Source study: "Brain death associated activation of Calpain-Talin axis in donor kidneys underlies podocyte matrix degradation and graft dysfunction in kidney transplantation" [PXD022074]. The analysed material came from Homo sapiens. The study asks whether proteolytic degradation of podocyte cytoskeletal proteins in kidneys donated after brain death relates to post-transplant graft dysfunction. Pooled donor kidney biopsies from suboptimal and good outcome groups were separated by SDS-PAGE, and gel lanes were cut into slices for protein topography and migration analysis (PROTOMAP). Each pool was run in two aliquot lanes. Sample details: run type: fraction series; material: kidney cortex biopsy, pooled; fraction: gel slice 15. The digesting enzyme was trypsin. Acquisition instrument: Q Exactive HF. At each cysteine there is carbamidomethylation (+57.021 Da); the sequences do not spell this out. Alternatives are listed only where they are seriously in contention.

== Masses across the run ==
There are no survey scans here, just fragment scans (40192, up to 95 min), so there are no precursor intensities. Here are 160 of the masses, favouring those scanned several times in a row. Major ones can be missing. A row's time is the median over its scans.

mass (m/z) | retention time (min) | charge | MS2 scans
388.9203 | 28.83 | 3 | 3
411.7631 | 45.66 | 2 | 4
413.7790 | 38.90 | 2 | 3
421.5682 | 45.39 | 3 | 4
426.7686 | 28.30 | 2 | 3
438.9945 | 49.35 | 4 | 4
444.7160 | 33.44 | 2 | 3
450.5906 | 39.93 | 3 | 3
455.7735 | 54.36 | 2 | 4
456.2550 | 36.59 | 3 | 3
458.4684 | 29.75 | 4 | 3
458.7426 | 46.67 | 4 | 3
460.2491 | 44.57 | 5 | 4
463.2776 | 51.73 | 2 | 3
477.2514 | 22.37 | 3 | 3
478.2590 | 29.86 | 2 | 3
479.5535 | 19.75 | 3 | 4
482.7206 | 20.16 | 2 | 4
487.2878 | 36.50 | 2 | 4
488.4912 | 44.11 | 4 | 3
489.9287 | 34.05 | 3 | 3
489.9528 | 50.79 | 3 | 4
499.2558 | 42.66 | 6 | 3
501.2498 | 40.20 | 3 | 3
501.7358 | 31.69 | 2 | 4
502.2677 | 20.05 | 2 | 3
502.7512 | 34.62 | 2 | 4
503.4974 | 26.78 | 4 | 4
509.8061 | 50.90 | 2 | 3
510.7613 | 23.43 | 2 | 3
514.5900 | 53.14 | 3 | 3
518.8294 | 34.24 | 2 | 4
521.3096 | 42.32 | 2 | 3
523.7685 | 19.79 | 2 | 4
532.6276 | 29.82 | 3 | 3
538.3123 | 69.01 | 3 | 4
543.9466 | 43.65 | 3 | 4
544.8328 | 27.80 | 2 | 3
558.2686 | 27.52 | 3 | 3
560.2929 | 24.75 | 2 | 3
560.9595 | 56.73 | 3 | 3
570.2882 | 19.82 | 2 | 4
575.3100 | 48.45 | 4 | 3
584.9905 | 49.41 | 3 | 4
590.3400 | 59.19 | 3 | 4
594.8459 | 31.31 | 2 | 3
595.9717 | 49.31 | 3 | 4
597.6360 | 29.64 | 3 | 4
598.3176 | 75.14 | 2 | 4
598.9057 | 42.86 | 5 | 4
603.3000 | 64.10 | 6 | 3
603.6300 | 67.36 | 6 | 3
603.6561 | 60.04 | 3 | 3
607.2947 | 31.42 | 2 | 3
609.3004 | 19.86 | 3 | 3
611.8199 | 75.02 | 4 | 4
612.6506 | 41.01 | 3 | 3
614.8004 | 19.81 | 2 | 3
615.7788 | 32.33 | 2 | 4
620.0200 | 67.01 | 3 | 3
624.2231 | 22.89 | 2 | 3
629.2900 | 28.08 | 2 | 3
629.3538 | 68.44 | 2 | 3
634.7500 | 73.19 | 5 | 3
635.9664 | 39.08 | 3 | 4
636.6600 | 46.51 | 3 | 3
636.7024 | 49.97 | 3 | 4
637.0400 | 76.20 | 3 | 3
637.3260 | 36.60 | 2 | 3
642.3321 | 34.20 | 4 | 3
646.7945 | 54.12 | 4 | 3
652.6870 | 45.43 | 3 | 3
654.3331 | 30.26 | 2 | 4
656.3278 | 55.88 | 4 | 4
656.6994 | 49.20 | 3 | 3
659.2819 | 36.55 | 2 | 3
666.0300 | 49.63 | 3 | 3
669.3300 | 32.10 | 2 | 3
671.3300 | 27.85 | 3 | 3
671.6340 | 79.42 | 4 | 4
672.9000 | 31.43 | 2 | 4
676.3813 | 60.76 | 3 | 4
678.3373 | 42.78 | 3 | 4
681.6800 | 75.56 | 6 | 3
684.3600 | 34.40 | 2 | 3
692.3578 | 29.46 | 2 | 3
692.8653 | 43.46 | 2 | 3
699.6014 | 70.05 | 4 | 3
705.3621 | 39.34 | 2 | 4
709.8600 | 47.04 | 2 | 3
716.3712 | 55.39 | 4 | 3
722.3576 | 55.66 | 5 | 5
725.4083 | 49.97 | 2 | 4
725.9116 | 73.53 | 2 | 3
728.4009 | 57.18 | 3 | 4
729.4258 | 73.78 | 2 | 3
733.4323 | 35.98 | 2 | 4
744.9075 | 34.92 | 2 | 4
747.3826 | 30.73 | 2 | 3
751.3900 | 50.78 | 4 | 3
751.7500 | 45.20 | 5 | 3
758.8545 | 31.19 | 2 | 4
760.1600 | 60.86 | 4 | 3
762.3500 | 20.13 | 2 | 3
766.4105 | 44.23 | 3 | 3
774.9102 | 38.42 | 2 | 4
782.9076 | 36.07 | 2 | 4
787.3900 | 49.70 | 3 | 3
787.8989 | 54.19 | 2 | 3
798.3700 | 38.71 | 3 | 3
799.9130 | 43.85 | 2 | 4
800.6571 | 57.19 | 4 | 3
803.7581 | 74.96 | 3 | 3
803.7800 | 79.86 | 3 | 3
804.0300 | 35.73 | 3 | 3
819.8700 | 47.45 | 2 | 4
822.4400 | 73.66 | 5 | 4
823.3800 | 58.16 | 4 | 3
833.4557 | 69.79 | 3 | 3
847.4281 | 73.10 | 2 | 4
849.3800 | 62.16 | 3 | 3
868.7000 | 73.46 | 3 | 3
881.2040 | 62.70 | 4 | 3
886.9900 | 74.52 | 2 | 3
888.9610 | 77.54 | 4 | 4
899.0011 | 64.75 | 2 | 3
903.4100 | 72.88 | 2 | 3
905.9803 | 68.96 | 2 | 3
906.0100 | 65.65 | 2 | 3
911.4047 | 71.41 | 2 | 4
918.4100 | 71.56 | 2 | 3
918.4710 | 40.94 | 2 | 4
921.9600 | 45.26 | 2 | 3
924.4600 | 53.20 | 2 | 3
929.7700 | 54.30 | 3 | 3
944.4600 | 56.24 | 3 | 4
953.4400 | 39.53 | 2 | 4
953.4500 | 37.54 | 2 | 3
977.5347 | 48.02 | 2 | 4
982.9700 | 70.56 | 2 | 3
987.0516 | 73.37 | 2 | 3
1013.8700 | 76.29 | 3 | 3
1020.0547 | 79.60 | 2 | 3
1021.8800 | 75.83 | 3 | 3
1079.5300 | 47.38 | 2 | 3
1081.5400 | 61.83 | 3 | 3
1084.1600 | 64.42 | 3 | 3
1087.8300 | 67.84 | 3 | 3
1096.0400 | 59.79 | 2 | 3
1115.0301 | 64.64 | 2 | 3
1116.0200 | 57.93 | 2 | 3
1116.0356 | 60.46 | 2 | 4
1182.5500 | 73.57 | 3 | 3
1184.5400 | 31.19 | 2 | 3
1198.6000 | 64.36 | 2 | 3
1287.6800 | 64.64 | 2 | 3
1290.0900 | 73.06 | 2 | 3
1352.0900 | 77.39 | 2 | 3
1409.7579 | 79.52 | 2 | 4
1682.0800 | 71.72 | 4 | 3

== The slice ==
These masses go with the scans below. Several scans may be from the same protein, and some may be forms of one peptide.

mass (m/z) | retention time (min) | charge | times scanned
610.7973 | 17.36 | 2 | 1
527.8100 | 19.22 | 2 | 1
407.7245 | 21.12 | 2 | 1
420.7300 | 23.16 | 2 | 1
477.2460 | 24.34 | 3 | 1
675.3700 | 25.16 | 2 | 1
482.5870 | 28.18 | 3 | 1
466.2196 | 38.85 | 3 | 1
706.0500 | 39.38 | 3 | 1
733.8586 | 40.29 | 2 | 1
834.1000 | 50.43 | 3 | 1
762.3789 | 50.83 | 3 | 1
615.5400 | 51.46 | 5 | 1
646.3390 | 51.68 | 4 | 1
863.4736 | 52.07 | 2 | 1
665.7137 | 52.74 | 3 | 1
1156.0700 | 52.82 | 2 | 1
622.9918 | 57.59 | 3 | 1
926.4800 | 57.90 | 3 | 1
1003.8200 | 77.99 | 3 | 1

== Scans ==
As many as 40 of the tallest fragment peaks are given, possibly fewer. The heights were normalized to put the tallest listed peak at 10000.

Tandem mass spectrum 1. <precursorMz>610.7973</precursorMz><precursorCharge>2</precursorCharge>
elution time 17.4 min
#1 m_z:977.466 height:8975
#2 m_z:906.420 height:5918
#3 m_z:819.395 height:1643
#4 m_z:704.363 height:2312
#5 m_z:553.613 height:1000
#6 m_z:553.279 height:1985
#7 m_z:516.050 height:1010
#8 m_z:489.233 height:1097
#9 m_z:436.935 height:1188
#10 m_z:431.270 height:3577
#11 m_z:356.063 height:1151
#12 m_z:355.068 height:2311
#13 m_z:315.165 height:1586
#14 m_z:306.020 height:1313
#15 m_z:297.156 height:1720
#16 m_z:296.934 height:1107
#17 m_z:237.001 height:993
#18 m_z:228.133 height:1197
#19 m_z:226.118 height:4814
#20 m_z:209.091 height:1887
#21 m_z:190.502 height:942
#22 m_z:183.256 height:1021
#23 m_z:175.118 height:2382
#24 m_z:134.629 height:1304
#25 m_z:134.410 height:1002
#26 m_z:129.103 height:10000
Fragment ions: 175.118 y1 +R, 431.270 y3 +KQ, 704.363 y6 +ASD, 819.395 y7 +D, 906.420 y8 +S, 977.466 y9 +A, 489.233 y9++, 553.279 y10++ +K, 315.165 b3 +DKA, 226.118 b2-H2O, 297.156 b3-H2O
Top candidate: DKASDASDKQR [confident]

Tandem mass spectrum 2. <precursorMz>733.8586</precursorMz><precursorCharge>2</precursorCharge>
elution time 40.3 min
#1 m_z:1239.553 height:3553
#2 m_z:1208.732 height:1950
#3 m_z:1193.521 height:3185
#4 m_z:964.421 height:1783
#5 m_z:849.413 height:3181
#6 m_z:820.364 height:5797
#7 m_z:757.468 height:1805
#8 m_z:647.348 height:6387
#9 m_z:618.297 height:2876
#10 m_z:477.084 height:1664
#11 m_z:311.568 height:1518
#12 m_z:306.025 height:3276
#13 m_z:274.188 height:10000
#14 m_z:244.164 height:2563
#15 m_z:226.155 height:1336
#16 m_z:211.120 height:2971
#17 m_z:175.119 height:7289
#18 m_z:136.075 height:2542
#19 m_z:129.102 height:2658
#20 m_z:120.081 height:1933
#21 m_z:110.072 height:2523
Fragment ions: 175.119 y1 +R, 274.188 y2 +V, 647.348 y5 +MLE, 849.413 y7 +SD, 964.421 y8 +D, 1239.553 y10 +FQ, 618.297 b5, 820.364 b7 +SD, 1193.521 b10 +MLE, 211.120 b2-NH3, 120.081 immonium F
Top candidate: ARFQDSDMLEVR [confident]

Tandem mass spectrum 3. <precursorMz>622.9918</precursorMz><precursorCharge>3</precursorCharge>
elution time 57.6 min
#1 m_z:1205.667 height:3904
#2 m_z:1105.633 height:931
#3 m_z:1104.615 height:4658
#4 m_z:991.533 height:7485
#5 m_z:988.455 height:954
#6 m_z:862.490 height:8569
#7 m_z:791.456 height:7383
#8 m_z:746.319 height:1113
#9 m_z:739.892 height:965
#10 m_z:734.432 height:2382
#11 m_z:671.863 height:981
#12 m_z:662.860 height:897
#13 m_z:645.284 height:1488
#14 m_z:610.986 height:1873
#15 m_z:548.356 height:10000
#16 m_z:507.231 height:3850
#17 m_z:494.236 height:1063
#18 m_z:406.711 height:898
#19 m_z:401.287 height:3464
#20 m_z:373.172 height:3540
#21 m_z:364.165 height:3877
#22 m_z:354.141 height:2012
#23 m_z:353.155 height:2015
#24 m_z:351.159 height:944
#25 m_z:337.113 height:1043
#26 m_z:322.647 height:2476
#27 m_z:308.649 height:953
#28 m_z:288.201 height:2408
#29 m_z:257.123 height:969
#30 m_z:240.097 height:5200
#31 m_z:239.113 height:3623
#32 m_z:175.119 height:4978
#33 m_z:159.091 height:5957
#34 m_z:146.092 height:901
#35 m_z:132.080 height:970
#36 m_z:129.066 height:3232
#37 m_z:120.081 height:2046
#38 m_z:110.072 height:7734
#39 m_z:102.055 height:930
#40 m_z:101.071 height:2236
Fragment ions: 175.119 y1 +R, 288.201 y2 +L, 401.287 y3 +L, 548.356 y4 +F, 734.432 y5 +W, 791.456 y6 +G, 862.490 y7 +A, 991.533 y8 +E, 1104.615 y9 +L, 1205.667 y10 +T, 671.863 y11++ +H, 257.123 b2 +QQ, 662.860 y11-H2O++, 739.892 y13-H2O++, 239.113 b2-H2O, 240.097 b2-NH3, 353.155 b3-H2O, 354.141 b3-NH3, 507.231 b5-H2O, 322.647 b6-H2O++, 746.319 b7-NH3, 373.172 b7-H2O++, 988.455 b9-NH3, 494.236 b9-H2O++, 101.071 a1, 129.066 AG internal, 102.055 immonium E, 110.072 immonium H, 120.081 immonium F, 159.091 immonium W
Top candidate: QQNPGHTLEAGWFLLR [confident]

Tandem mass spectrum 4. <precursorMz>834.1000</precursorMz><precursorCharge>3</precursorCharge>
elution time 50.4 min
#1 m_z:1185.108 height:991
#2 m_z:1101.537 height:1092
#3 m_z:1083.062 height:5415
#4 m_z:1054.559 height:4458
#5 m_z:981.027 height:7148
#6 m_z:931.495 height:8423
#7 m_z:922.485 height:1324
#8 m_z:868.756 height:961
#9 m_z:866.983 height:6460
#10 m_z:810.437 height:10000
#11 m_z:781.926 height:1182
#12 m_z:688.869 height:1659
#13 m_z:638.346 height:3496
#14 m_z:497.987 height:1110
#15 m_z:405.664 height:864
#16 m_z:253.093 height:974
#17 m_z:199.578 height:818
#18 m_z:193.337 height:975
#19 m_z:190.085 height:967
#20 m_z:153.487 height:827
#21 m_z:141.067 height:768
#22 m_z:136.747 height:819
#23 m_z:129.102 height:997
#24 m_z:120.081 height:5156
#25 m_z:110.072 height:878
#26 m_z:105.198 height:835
Fragment ions: 638.346 y11++, 688.869 y12++ +T, 781.926 y14++ +SV, 810.437 y15++ +G, 866.983 y16++ +I, 931.495 y17++ +E, 981.027 y18++ +V, 1054.559 y19++ +F, 1083.062 y20++ +G, 1185.108 y22++ +GF, 922.485 y17-H2O++, 120.081 immonium F
Top candidate: MGFGFVEIGSVTPKPQEGNPRPR [probable]

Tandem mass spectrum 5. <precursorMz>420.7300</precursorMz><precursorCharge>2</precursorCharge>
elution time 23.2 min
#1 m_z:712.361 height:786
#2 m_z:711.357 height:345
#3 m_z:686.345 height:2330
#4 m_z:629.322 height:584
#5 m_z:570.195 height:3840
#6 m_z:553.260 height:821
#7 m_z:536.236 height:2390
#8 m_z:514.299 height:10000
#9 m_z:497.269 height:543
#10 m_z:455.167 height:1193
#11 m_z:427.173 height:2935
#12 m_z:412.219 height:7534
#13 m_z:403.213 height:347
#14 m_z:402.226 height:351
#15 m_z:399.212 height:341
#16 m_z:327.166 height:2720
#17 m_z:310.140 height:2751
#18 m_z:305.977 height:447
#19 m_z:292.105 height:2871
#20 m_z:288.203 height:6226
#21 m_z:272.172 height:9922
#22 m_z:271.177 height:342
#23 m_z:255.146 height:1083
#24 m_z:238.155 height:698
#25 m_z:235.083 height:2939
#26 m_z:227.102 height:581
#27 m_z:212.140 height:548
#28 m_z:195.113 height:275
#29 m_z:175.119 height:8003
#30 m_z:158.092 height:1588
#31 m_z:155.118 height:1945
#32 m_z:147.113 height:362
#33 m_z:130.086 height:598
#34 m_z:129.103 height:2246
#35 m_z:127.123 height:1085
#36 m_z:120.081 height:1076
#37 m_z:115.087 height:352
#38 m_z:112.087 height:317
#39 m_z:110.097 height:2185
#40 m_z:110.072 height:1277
Fragment ions: 175.119 y1 +R, 288.203 y2 +L, 514.299 y4 +PE, 629.322 y5 +D, 686.345 y6 +G, 155.118 b1 +[+26.0157]-K, 212.140 b2 +G, 327.166 b3 +D, 553.260 b5 +PE, 158.092 y1-NH3, 271.177 y2-NH3, 497.269 y4-NH3, 195.113 b2-NH3, 310.140 b3-NH3, 536.236 b5-NH3, 127.123 a1, 412.219 p-NH3++, 227.102 PE internal, 112.087 immonium R-NH3
Top candidate: [+26.0157]-KGDPELR [probable]

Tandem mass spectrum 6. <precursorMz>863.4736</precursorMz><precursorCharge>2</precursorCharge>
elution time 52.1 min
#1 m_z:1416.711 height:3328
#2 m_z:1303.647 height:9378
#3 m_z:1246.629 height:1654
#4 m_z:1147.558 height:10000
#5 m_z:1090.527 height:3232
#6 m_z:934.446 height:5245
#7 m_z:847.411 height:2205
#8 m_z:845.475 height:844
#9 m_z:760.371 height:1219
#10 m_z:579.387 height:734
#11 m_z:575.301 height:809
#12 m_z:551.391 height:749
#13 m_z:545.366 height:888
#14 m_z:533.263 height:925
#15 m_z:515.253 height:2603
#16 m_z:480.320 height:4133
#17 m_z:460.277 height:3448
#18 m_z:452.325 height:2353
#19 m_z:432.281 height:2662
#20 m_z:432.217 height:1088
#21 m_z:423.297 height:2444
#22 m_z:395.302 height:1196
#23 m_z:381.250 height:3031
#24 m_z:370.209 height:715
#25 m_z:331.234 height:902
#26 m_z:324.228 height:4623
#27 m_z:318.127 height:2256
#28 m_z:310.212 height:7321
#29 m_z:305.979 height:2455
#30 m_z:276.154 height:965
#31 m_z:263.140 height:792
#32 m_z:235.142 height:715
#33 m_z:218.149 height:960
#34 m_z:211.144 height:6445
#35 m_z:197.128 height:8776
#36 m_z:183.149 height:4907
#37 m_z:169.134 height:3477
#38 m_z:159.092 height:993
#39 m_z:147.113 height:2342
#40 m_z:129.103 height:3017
Fragment ions: 147.113 y1 +K, 276.154 y2 +E, 460.277 y4 +AL, 575.301 y5 +D, 760.371 y7 +GQ, 847.411 y8 +S, 934.446 y9 +S, 1090.527 y11 +GV, 1147.558 y12 +G, 1246.629 y13 +V, 1303.647 y14 +G, 1416.711 y15 +I, 197.128 b2 +VP, 310.212 b3 +I, 423.297 b4 +I, 480.320 b5 +G, 579.387 b6 +V, 129.103 y1-H2O, 169.134 a2, 395.302 a4, 452.325 a5, 551.391 a6, 183.149 PI-CO internal, 211.144 PI internal, 324.228 PII internal, 381.250 PIIG internal
Top candidate: VPIIGVGGVSSGQDALEK [confident]

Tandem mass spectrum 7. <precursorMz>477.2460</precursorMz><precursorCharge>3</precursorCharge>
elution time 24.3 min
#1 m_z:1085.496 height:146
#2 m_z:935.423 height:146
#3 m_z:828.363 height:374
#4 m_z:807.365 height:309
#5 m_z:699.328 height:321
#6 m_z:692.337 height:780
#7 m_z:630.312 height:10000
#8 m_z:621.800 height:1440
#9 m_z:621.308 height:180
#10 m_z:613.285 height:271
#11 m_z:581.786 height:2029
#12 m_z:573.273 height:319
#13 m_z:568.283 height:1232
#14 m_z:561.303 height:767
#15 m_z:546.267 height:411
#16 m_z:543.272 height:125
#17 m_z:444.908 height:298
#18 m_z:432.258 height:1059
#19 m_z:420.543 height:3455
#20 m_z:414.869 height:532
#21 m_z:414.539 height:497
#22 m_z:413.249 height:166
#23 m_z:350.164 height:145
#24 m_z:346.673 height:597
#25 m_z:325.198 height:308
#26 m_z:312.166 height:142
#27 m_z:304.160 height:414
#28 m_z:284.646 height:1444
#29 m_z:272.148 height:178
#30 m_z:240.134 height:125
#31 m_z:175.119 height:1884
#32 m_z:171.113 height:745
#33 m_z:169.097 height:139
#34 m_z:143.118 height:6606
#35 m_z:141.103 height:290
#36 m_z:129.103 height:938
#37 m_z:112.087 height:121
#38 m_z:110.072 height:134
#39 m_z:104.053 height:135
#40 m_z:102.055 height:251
Fragment ions: 175.119 y1 +R, 304.160 y2 +E, 432.258 y3 +K, 561.303 y4 +E, 692.337 y5 +M, 346.673 y5++, 807.365 y6 +D, 935.423 y7 +Q, 546.267 y8++ +R, 581.786 y9++ +A, 630.312 y10++ +P, 420.543 y10+++, 171.113 b2 +GL, 272.148 y4-H2O++, 573.273 y9-NH3++, 621.308 y10-H2O++, 621.800 y10-NH3++, 143.118 a2, 141.103 PA-CO internal, 169.097 PA internal, 325.198 PAR internal, 568.283 PARQD internal, 699.328 PARQDM internal, 102.055 immonium E, 104.053 immonium M, 112.087 immonium R-NH3
Top candidate: GLPARQDMEKER [confident]

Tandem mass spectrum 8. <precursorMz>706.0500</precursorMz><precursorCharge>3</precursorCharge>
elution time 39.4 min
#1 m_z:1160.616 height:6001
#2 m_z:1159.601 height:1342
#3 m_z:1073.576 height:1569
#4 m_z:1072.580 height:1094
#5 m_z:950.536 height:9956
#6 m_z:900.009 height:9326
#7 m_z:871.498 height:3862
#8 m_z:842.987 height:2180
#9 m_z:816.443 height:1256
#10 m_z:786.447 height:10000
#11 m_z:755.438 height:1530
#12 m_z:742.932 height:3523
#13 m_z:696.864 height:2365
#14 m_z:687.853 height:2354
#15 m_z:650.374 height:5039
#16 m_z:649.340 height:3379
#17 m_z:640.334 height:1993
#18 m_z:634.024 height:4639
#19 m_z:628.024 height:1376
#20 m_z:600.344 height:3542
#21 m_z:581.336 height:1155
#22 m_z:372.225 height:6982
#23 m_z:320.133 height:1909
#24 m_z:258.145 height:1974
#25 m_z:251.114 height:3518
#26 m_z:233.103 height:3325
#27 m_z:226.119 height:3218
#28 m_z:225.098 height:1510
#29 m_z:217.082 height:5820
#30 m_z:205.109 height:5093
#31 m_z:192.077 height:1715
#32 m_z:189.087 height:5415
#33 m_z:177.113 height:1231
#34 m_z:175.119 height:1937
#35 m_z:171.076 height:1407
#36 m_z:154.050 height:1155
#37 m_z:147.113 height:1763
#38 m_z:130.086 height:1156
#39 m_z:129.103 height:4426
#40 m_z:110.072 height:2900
Fragment ions: 175.119 y1 +R, 650.374 y11++, 742.932 y13++ +GK, 786.447 y14++ +S, 842.987 y15++ +L, 871.498 y16++ +G, 900.009 y17++ +G, 950.536 y18++ +T, 634.024 y18+++, 217.082 b2 +SE, 372.225 y3-NH3, 600.344 y5-H2O, 1072.580 y9-NH3, 189.087 a2, 258.145 GLS internal
Top candidate: SETGGLSGKPLRDLSTQTIR [probable]

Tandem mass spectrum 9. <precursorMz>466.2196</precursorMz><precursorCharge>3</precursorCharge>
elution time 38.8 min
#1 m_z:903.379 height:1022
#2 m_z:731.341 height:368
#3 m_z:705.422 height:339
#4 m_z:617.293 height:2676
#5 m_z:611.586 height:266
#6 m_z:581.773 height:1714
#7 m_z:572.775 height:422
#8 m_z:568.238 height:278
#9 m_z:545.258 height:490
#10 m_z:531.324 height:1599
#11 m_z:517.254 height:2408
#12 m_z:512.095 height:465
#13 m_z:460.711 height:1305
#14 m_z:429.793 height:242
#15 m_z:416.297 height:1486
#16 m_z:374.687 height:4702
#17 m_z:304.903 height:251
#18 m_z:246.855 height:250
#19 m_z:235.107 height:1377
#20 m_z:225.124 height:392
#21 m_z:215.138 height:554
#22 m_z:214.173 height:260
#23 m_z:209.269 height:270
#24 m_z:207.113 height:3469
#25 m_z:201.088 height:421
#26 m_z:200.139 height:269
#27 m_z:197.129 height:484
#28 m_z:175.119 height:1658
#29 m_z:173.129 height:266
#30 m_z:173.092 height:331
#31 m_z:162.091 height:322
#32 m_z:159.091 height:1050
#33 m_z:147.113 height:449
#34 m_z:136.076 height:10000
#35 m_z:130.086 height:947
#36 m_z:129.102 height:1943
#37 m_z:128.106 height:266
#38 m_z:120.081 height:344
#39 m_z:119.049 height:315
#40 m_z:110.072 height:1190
Fragment ions: 175.119 y1 +R, 374.687 y5++, 460.711 y7++ +GD, 517.254 y8++ +L, 581.773 y9++ +E, 617.293 y10++ +A, 235.107 b2 +YA, 545.258 y4-NH3, 731.341 y5-NH3, 207.113 a2, 173.092 AE-CO internal, 201.088 AE internal, 136.076 immonium Y, 159.091 immonium W
Top candidate: YAELGDWCARR [confident]

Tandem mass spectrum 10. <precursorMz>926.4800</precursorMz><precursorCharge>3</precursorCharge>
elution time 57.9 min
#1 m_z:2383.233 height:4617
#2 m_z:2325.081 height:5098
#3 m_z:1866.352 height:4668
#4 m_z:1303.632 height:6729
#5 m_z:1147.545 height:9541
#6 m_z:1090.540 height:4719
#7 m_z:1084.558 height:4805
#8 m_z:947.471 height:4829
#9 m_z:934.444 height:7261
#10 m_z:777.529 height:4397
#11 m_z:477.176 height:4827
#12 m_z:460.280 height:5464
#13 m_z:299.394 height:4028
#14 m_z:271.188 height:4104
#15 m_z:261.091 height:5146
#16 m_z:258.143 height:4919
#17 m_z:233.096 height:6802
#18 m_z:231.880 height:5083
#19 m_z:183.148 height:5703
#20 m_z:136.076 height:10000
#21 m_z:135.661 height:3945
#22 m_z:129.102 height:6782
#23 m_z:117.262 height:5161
Fragment ions: 460.280 y4, 934.444 y9, 1090.540 y11 +GV, 1147.545 y12 +G, 1303.632 y14 +GV, 261.091 b2 +EM, 129.102 y1-H2O, 258.143 y2-H2O, 477.176 b4-H2O, 233.096 a2, 136.076 immonium Y
Top candidate: EMYALTQGRVPIIGVGGVSSGQDALEK with an M+2 precursor [possible] / EMYALTQ[+0.9840]GRVPIIGVGGVSSGQDALEK with an M+1 precursor [unlikely]
The extra dalton could be deamidation or an isotope peak.

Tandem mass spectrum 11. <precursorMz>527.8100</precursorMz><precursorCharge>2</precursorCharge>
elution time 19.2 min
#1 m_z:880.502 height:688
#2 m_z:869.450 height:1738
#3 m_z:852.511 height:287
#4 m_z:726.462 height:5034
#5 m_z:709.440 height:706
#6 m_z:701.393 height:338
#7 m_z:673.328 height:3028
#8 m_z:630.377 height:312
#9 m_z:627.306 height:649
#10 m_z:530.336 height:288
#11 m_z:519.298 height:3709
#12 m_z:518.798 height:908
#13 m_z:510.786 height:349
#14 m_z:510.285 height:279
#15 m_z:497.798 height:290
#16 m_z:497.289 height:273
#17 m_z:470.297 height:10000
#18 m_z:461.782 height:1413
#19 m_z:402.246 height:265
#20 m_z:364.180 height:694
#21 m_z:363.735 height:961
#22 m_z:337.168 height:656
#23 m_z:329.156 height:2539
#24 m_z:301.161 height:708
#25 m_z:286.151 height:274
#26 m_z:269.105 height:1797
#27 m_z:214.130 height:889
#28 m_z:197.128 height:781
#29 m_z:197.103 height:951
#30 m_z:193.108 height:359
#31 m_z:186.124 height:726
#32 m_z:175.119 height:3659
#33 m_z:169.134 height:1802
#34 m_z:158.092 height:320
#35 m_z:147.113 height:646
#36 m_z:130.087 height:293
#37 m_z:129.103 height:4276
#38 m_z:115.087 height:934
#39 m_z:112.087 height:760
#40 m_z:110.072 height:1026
Fragment ions: 175.119 y1 +R, 402.246 y3 +VQ, 530.336 y4 +K, 726.462 y6 +PV, 363.735 y6++, 470.297 y8++ +GR, 329.156 b3 +DGR, 880.502 b8, 158.092 y1-NH3, 286.151 y2-NH3, 709.440 y6-NH3, 461.782 y8-NH3++, 301.161 a3, 519.298 p-NH3++, 169.134 PV-CO internal, 197.128 PV internal, 214.130 GR internal, 112.087 immonium R-NH3
Top candidate: DGRPVKVQR [confident]

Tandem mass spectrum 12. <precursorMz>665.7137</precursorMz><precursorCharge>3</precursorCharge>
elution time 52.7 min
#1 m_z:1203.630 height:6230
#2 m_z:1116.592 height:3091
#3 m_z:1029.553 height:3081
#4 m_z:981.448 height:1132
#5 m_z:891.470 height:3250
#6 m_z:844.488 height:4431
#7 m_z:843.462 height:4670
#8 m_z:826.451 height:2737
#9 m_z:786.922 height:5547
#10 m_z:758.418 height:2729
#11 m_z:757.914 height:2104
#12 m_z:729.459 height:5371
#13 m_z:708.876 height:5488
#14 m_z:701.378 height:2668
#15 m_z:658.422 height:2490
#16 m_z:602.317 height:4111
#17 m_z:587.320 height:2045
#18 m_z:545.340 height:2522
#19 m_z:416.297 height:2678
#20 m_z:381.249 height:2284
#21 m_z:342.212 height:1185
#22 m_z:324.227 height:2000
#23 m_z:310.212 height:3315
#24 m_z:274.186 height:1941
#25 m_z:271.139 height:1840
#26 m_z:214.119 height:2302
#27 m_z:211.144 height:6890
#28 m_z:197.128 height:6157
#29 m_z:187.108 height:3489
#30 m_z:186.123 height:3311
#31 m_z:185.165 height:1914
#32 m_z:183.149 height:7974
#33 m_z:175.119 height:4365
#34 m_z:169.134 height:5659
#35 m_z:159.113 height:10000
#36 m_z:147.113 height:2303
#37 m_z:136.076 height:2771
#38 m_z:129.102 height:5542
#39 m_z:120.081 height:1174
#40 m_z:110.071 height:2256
Relative to scan 6, the neutral mass is about 269.19 Da heavier. Recurring here: that scan's b2 and b3. Moved by the same mass: that scan's y1 to 416.297 (y3 here), y2 to 545.340 (y4 here), y4 to 729.459 (y6 here), y5 to 844.488 (y7 here), y8 to 1116.592 (y10 here).
Fragment ions: 175.119 y1 +R, 416.297 y3 +KI, 545.340 y4 +E, 658.422 y5 +L, 729.459 y6 +A, 844.488 y7 +D, 1116.592 y10 +SGQ, 1203.630 y11 +S, 602.317 y11++, 708.876 y14++ +GGV, 786.922 y16++ +GV, 843.462 y17++ +I, 197.128 b2 +VP, 310.212 b3 +I, 169.134 a2, 159.113 VS-CO internal, 183.149 PI-CO internal, 187.108 VS internal, 211.144 PI internal, 214.119 GVG internal, 271.139 GVGG internal, 324.227 PII internal, 381.249 PIIG internal
Top candidate: VPIIGVGGVSSGQDALEKIR [confident]

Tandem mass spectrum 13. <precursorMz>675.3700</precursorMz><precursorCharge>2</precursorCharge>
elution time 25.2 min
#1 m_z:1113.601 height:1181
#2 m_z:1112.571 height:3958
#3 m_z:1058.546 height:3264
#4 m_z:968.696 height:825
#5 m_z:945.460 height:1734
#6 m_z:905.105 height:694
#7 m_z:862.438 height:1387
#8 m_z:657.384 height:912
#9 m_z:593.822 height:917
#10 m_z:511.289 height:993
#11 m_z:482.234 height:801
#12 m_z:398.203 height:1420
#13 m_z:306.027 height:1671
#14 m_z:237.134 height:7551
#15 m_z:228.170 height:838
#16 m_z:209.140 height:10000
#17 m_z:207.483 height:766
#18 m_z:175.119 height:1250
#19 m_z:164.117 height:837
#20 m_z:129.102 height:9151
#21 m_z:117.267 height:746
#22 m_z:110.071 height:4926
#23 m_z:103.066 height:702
Fragment ions: none made
Top candidate: unknown

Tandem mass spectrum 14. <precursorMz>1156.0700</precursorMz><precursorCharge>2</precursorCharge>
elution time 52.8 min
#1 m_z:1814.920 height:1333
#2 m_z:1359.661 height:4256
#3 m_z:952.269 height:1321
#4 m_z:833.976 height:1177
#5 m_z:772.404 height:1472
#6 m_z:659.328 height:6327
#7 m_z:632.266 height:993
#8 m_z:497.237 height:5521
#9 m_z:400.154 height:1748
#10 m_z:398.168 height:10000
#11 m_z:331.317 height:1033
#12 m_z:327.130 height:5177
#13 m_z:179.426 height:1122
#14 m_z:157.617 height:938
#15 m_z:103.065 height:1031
Fragment ions: 659.328 y6, 772.404 y7 +L, 1359.661 y13, 1814.920 y17, 327.130 b3 +[+26.0157]-DGQ, 398.168 b4 +A, 497.237 b5 +V
Top candidate: [+26.0157]-DGQAVLENVSEGGKELPGCLGR [possible]

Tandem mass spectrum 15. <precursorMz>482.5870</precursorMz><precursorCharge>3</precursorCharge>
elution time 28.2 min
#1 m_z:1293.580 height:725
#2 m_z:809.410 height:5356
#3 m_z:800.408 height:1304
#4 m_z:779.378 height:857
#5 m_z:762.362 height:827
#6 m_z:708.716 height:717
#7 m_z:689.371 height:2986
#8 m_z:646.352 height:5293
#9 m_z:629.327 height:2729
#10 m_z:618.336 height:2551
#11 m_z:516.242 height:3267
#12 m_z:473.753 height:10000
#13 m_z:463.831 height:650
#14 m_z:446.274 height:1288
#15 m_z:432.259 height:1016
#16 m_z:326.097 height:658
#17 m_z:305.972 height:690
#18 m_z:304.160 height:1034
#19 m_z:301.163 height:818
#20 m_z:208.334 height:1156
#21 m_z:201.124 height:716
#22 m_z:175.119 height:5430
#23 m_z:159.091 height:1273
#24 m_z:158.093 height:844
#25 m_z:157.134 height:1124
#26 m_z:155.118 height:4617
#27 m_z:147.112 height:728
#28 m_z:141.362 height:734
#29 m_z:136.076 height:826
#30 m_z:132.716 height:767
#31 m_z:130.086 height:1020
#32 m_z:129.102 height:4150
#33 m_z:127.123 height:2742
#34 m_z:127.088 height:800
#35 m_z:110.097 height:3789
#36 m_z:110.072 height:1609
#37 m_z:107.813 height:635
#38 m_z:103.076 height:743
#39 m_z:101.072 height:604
Fragment ions: 175.119 y1 +R, 304.160 y2 +E, 432.259 y3 +K, 618.336 y4 +W, 689.371 y5 +A, 516.242 b4, 629.327 b5 +L, 158.093 y1-NH3, 301.163 y4-NH3++, 800.408 y6-NH3, 101.072 immonium Q, 159.091 immonium W
Top candidate: ERETLQAWKER [confident]

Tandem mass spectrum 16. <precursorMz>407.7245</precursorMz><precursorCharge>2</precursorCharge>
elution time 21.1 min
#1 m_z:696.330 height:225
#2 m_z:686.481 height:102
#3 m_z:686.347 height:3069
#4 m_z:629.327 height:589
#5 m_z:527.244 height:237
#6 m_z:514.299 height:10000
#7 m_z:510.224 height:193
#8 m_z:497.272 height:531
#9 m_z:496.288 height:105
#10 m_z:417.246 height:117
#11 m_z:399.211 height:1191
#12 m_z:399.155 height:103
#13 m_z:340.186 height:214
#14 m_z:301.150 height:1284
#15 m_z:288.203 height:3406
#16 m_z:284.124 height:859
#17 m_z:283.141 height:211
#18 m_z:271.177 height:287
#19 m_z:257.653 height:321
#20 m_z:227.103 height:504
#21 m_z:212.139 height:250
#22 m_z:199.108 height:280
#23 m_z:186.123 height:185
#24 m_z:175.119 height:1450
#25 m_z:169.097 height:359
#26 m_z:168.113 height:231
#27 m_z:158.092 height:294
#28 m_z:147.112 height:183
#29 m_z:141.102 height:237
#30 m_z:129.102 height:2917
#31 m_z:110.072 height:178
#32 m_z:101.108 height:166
Against scan 5, the neutral mass is about 26.01 Da lighter. Recurring here: that scan's y1, y2, y4, y5 and y6. Moved by the same mass: scan 5's b2 to 186.123, b3 to 301.150, b5 to 527.244.
Fragment ions: 175.119 y1 +R, 288.203 y2 +L, 417.246 y3 +E, 514.299 y4 +P, 257.653 y4++, 629.327 y5 +D, 686.347 y6 +G, 186.123 b2 +KG, 301.150 b3 +D, 527.244 b5 +PE, 158.092 y1-NH3, 271.177 y2-NH3, 496.288 y4-H2O, 497.272 y4-NH3, 168.113 b2-H2O, 169.097 b2-NH3, 283.141 b3-H2O, 284.124 b3-NH3, 510.224 b5-NH3, 101.108 a1, 399.211 p-NH3++, 199.108 PE-CO internal, 227.103 PE internal, 340.186 PEL internal
Top candidate: KGDPELR [confident]

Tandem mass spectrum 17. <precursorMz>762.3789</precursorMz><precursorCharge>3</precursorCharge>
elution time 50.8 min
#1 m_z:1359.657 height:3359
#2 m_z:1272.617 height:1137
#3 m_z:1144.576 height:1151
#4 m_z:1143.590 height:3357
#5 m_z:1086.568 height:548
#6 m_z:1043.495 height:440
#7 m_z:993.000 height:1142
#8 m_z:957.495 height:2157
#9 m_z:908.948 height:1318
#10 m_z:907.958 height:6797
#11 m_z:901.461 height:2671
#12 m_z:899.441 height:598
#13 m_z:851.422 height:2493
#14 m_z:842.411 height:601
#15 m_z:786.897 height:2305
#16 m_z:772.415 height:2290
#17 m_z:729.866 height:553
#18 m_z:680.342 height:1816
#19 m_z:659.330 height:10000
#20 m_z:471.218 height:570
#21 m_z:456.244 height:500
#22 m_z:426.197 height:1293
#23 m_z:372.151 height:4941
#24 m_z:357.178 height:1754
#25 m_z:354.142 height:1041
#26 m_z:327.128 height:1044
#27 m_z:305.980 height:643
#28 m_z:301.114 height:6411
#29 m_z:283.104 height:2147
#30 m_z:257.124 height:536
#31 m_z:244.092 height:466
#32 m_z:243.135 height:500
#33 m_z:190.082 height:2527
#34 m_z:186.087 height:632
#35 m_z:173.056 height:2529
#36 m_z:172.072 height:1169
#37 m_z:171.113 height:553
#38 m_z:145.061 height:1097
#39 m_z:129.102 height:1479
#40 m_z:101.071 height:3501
Fragment ions: 659.330 y6, 772.415 y7 +L, 901.461 y8 +E, 1086.568 y10 +GK, 1143.590 y11 +G, 1272.617 y12 +E, 1359.657 y13 +S, 680.342 y13++, 729.866 y14++ +V, 786.897 y15++ +N, 851.422 y16++ +E, 907.958 y17++ +L, 957.495 y18++ +V, 993.000 y19++ +A, 173.056 b2 +DG, 301.114 b3 +Q, 372.151 b4 +A, 471.218 b5 +V, 842.411 y16-H2O++, 899.441 y17-NH3++, 283.104 b3-H2O, 354.142 b4-H2O, 145.061 a2, 171.113 AV internal, 186.087 GQ internal, 243.135 LE internal, 244.092 EN internal, 257.124 GQA internal, 357.178 LEN internal, 456.244 VLEN internal, 101.071 immonium Q
Top candidate: DGQAVLENVSEGGKELPGCLGR [confident]

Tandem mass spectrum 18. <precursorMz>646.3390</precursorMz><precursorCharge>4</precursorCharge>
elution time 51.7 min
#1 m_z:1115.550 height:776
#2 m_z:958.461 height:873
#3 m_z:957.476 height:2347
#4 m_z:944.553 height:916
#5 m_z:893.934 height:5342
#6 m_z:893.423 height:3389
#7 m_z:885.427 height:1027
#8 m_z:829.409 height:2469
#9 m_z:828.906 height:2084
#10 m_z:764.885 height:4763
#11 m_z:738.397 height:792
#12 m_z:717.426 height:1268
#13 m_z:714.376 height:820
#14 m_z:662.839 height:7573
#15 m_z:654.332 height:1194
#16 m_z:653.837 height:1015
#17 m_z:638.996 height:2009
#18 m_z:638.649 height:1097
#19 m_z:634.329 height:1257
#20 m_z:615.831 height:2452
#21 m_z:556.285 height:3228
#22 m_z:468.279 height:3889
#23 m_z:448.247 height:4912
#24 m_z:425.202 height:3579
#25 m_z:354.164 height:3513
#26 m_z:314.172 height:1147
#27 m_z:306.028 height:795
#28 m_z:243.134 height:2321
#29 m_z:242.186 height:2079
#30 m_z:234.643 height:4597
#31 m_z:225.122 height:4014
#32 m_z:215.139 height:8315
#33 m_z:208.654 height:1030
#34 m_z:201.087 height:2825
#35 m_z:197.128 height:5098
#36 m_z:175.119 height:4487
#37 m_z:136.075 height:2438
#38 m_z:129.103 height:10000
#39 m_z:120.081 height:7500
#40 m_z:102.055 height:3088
Fragment ions: 175.119 y1 +R, 468.279 y3 +HR, 234.643 y3++, 448.247 y8++, 556.285 y10++ +TD, 634.329 y12++ +GV, 662.839 y13++ +G, 764.885 y15++ +GF, 828.906 y16++ +Q, 957.476 y18++ +KE, 243.134 b2 +EL, 653.837 y13-H2O++, 225.122 b2-H2O, 354.164 b3-H2O, 425.202 b4-H2O, 102.055 a1, 215.139 a2, 201.087 EA internal, 242.186 LK internal, 314.172 LEA internal, 120.081 immonium F, 654.332 y13-H2O++ M+1, 829.409 y16++ M+1
Top candidate: ELEALLKEQGFGGVTDAIGADHRR [confident]

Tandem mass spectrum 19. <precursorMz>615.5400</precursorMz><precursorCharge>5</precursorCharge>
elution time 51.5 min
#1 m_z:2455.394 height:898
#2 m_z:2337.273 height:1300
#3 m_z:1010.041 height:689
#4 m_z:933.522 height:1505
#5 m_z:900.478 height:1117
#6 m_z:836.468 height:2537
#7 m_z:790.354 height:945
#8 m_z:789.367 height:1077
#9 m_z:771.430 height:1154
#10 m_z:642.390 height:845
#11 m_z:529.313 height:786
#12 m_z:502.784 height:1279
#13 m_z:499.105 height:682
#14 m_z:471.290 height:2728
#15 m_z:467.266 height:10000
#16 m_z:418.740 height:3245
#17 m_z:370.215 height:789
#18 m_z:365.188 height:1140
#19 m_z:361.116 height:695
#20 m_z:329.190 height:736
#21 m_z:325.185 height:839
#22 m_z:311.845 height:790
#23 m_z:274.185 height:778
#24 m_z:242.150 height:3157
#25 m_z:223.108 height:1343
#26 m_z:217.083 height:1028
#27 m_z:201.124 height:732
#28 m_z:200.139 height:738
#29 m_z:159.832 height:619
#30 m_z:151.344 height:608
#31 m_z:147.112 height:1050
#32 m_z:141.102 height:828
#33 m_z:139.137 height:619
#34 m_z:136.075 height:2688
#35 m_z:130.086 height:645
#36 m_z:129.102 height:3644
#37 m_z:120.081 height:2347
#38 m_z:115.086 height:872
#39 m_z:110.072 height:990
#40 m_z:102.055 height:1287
Fragment ions: 274.185 y2 +VR, 370.215 y6++, 836.468 y7 +P, 418.740 y7++, 933.522 y8 +P, 467.266 y8++, 311.845 y8+++, 502.784 y9++ +A, 242.150 b3 +AAV, 642.390 b11++, 115.086 a2, 200.139 KA internal, 201.124 SI internal, 102.055 immonium E, 110.072 immonium H, 120.081 immonium F
Top candidate: AAVLWELKKPFSIEEVEVAPPKAHEVR with an M+1 precursor [probable]

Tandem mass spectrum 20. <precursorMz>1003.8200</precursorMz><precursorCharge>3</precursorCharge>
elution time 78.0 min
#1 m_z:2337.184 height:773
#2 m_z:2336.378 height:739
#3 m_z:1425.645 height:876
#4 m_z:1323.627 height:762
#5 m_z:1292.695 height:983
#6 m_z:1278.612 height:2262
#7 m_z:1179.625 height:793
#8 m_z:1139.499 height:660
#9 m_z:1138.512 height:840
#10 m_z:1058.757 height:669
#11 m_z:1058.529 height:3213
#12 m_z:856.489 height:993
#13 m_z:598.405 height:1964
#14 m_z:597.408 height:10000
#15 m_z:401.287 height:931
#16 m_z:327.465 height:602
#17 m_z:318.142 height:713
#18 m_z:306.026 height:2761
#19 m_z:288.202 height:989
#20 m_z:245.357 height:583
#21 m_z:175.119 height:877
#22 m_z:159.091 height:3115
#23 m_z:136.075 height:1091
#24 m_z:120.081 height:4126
Fragment ions: 175.119 y1 +R, 288.202 y2 +L, 401.287 y3 +L, 597.408 y5 +PV, 856.489 y8 +SGD, 1138.512 b9, 1139.499 b20-H2O++, 120.081 immonium F, 136.075 immonium Y, 159.091 immonium W
Top candidate: LWWPHSEAMIAFLM[+15.9949]GYSDSGDPVLLR with an M+2 precursor [probable]

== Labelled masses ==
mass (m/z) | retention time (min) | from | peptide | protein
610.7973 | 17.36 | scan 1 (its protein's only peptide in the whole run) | DKASDASDKQR | DLGAP4 (rests on one peptide)
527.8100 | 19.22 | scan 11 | DGRPVKVQR | RENBP
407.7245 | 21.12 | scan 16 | KGDPELR | RENBP
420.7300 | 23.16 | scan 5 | [+26.0157]-KGDPELR | RENBP
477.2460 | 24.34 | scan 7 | GLPARQDMEKER | RENBP
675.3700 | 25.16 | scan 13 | unknown | -
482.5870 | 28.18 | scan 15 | ERETLQAWKER | RENBP
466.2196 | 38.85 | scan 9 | YAELGDWCARR | RENBP
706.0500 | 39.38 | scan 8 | SETGGLSGKPLRDLSTQTIR | DHODH
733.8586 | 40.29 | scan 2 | ARFQDSDMLEVR | DHODH
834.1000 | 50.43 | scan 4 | MGFGFVEIGSVTPKPQEGNPRPR | DHODH
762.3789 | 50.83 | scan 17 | DGQAVLENVSEGGKELPGCLGR | RENBP
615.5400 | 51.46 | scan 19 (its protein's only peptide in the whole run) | AAVLWELKKPFSIEEVEVAPPKAHEVR with an M+1 precursor | ADH1A (or a close relative) (rests on one peptide)
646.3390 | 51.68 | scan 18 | ELEALLKEQGFGGVTDAIGADHRR | DHODH
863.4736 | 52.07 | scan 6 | VPIIGVGGVSSGQDALEK | DHODH
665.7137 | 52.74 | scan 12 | VPIIGVGGVSSGQDALEKIR | DHODH
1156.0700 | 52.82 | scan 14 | [+26.0157]-DGQAVLENVSEGGKELPGCLGR (only a guess) | RENBP, if the peptide is right
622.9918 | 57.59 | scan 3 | QQNPGHTLEAGWFLLR | RENBP
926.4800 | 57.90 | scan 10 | EMYALTQGRVPIIGVGGVSSGQDALEK with an M+2 precursor (only a guess) | DHODH, if the peptide is right
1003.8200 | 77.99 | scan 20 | LWWPHSEAMIAFLM[+15.9949]GYSDSGDPVLLR with an M+2 precursor | RENBP

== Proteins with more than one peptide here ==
- Scans 2, 4, 6, 8, 12 and 18: 6 peptides of Dihydroorotate dehydrogenase (quinone), mitochondrial (DHODH, Q02127). These scans cover residues 70-81, 110-132, 298-317, 327-346 and 372-395 of its 395 residues. Scan 10 may belong here too.
- Scans 3, 5, 7, 9, 11, 15, 16, 17 and 20: 8 peptides of N-acylglucosamine 2-epimerase (RENBP, P51606). These scans cover residues 4-24, 121-129, 213-223, 231-268, 273-279 and 322-347 of its 427 residues. Scan 14 may belong here too.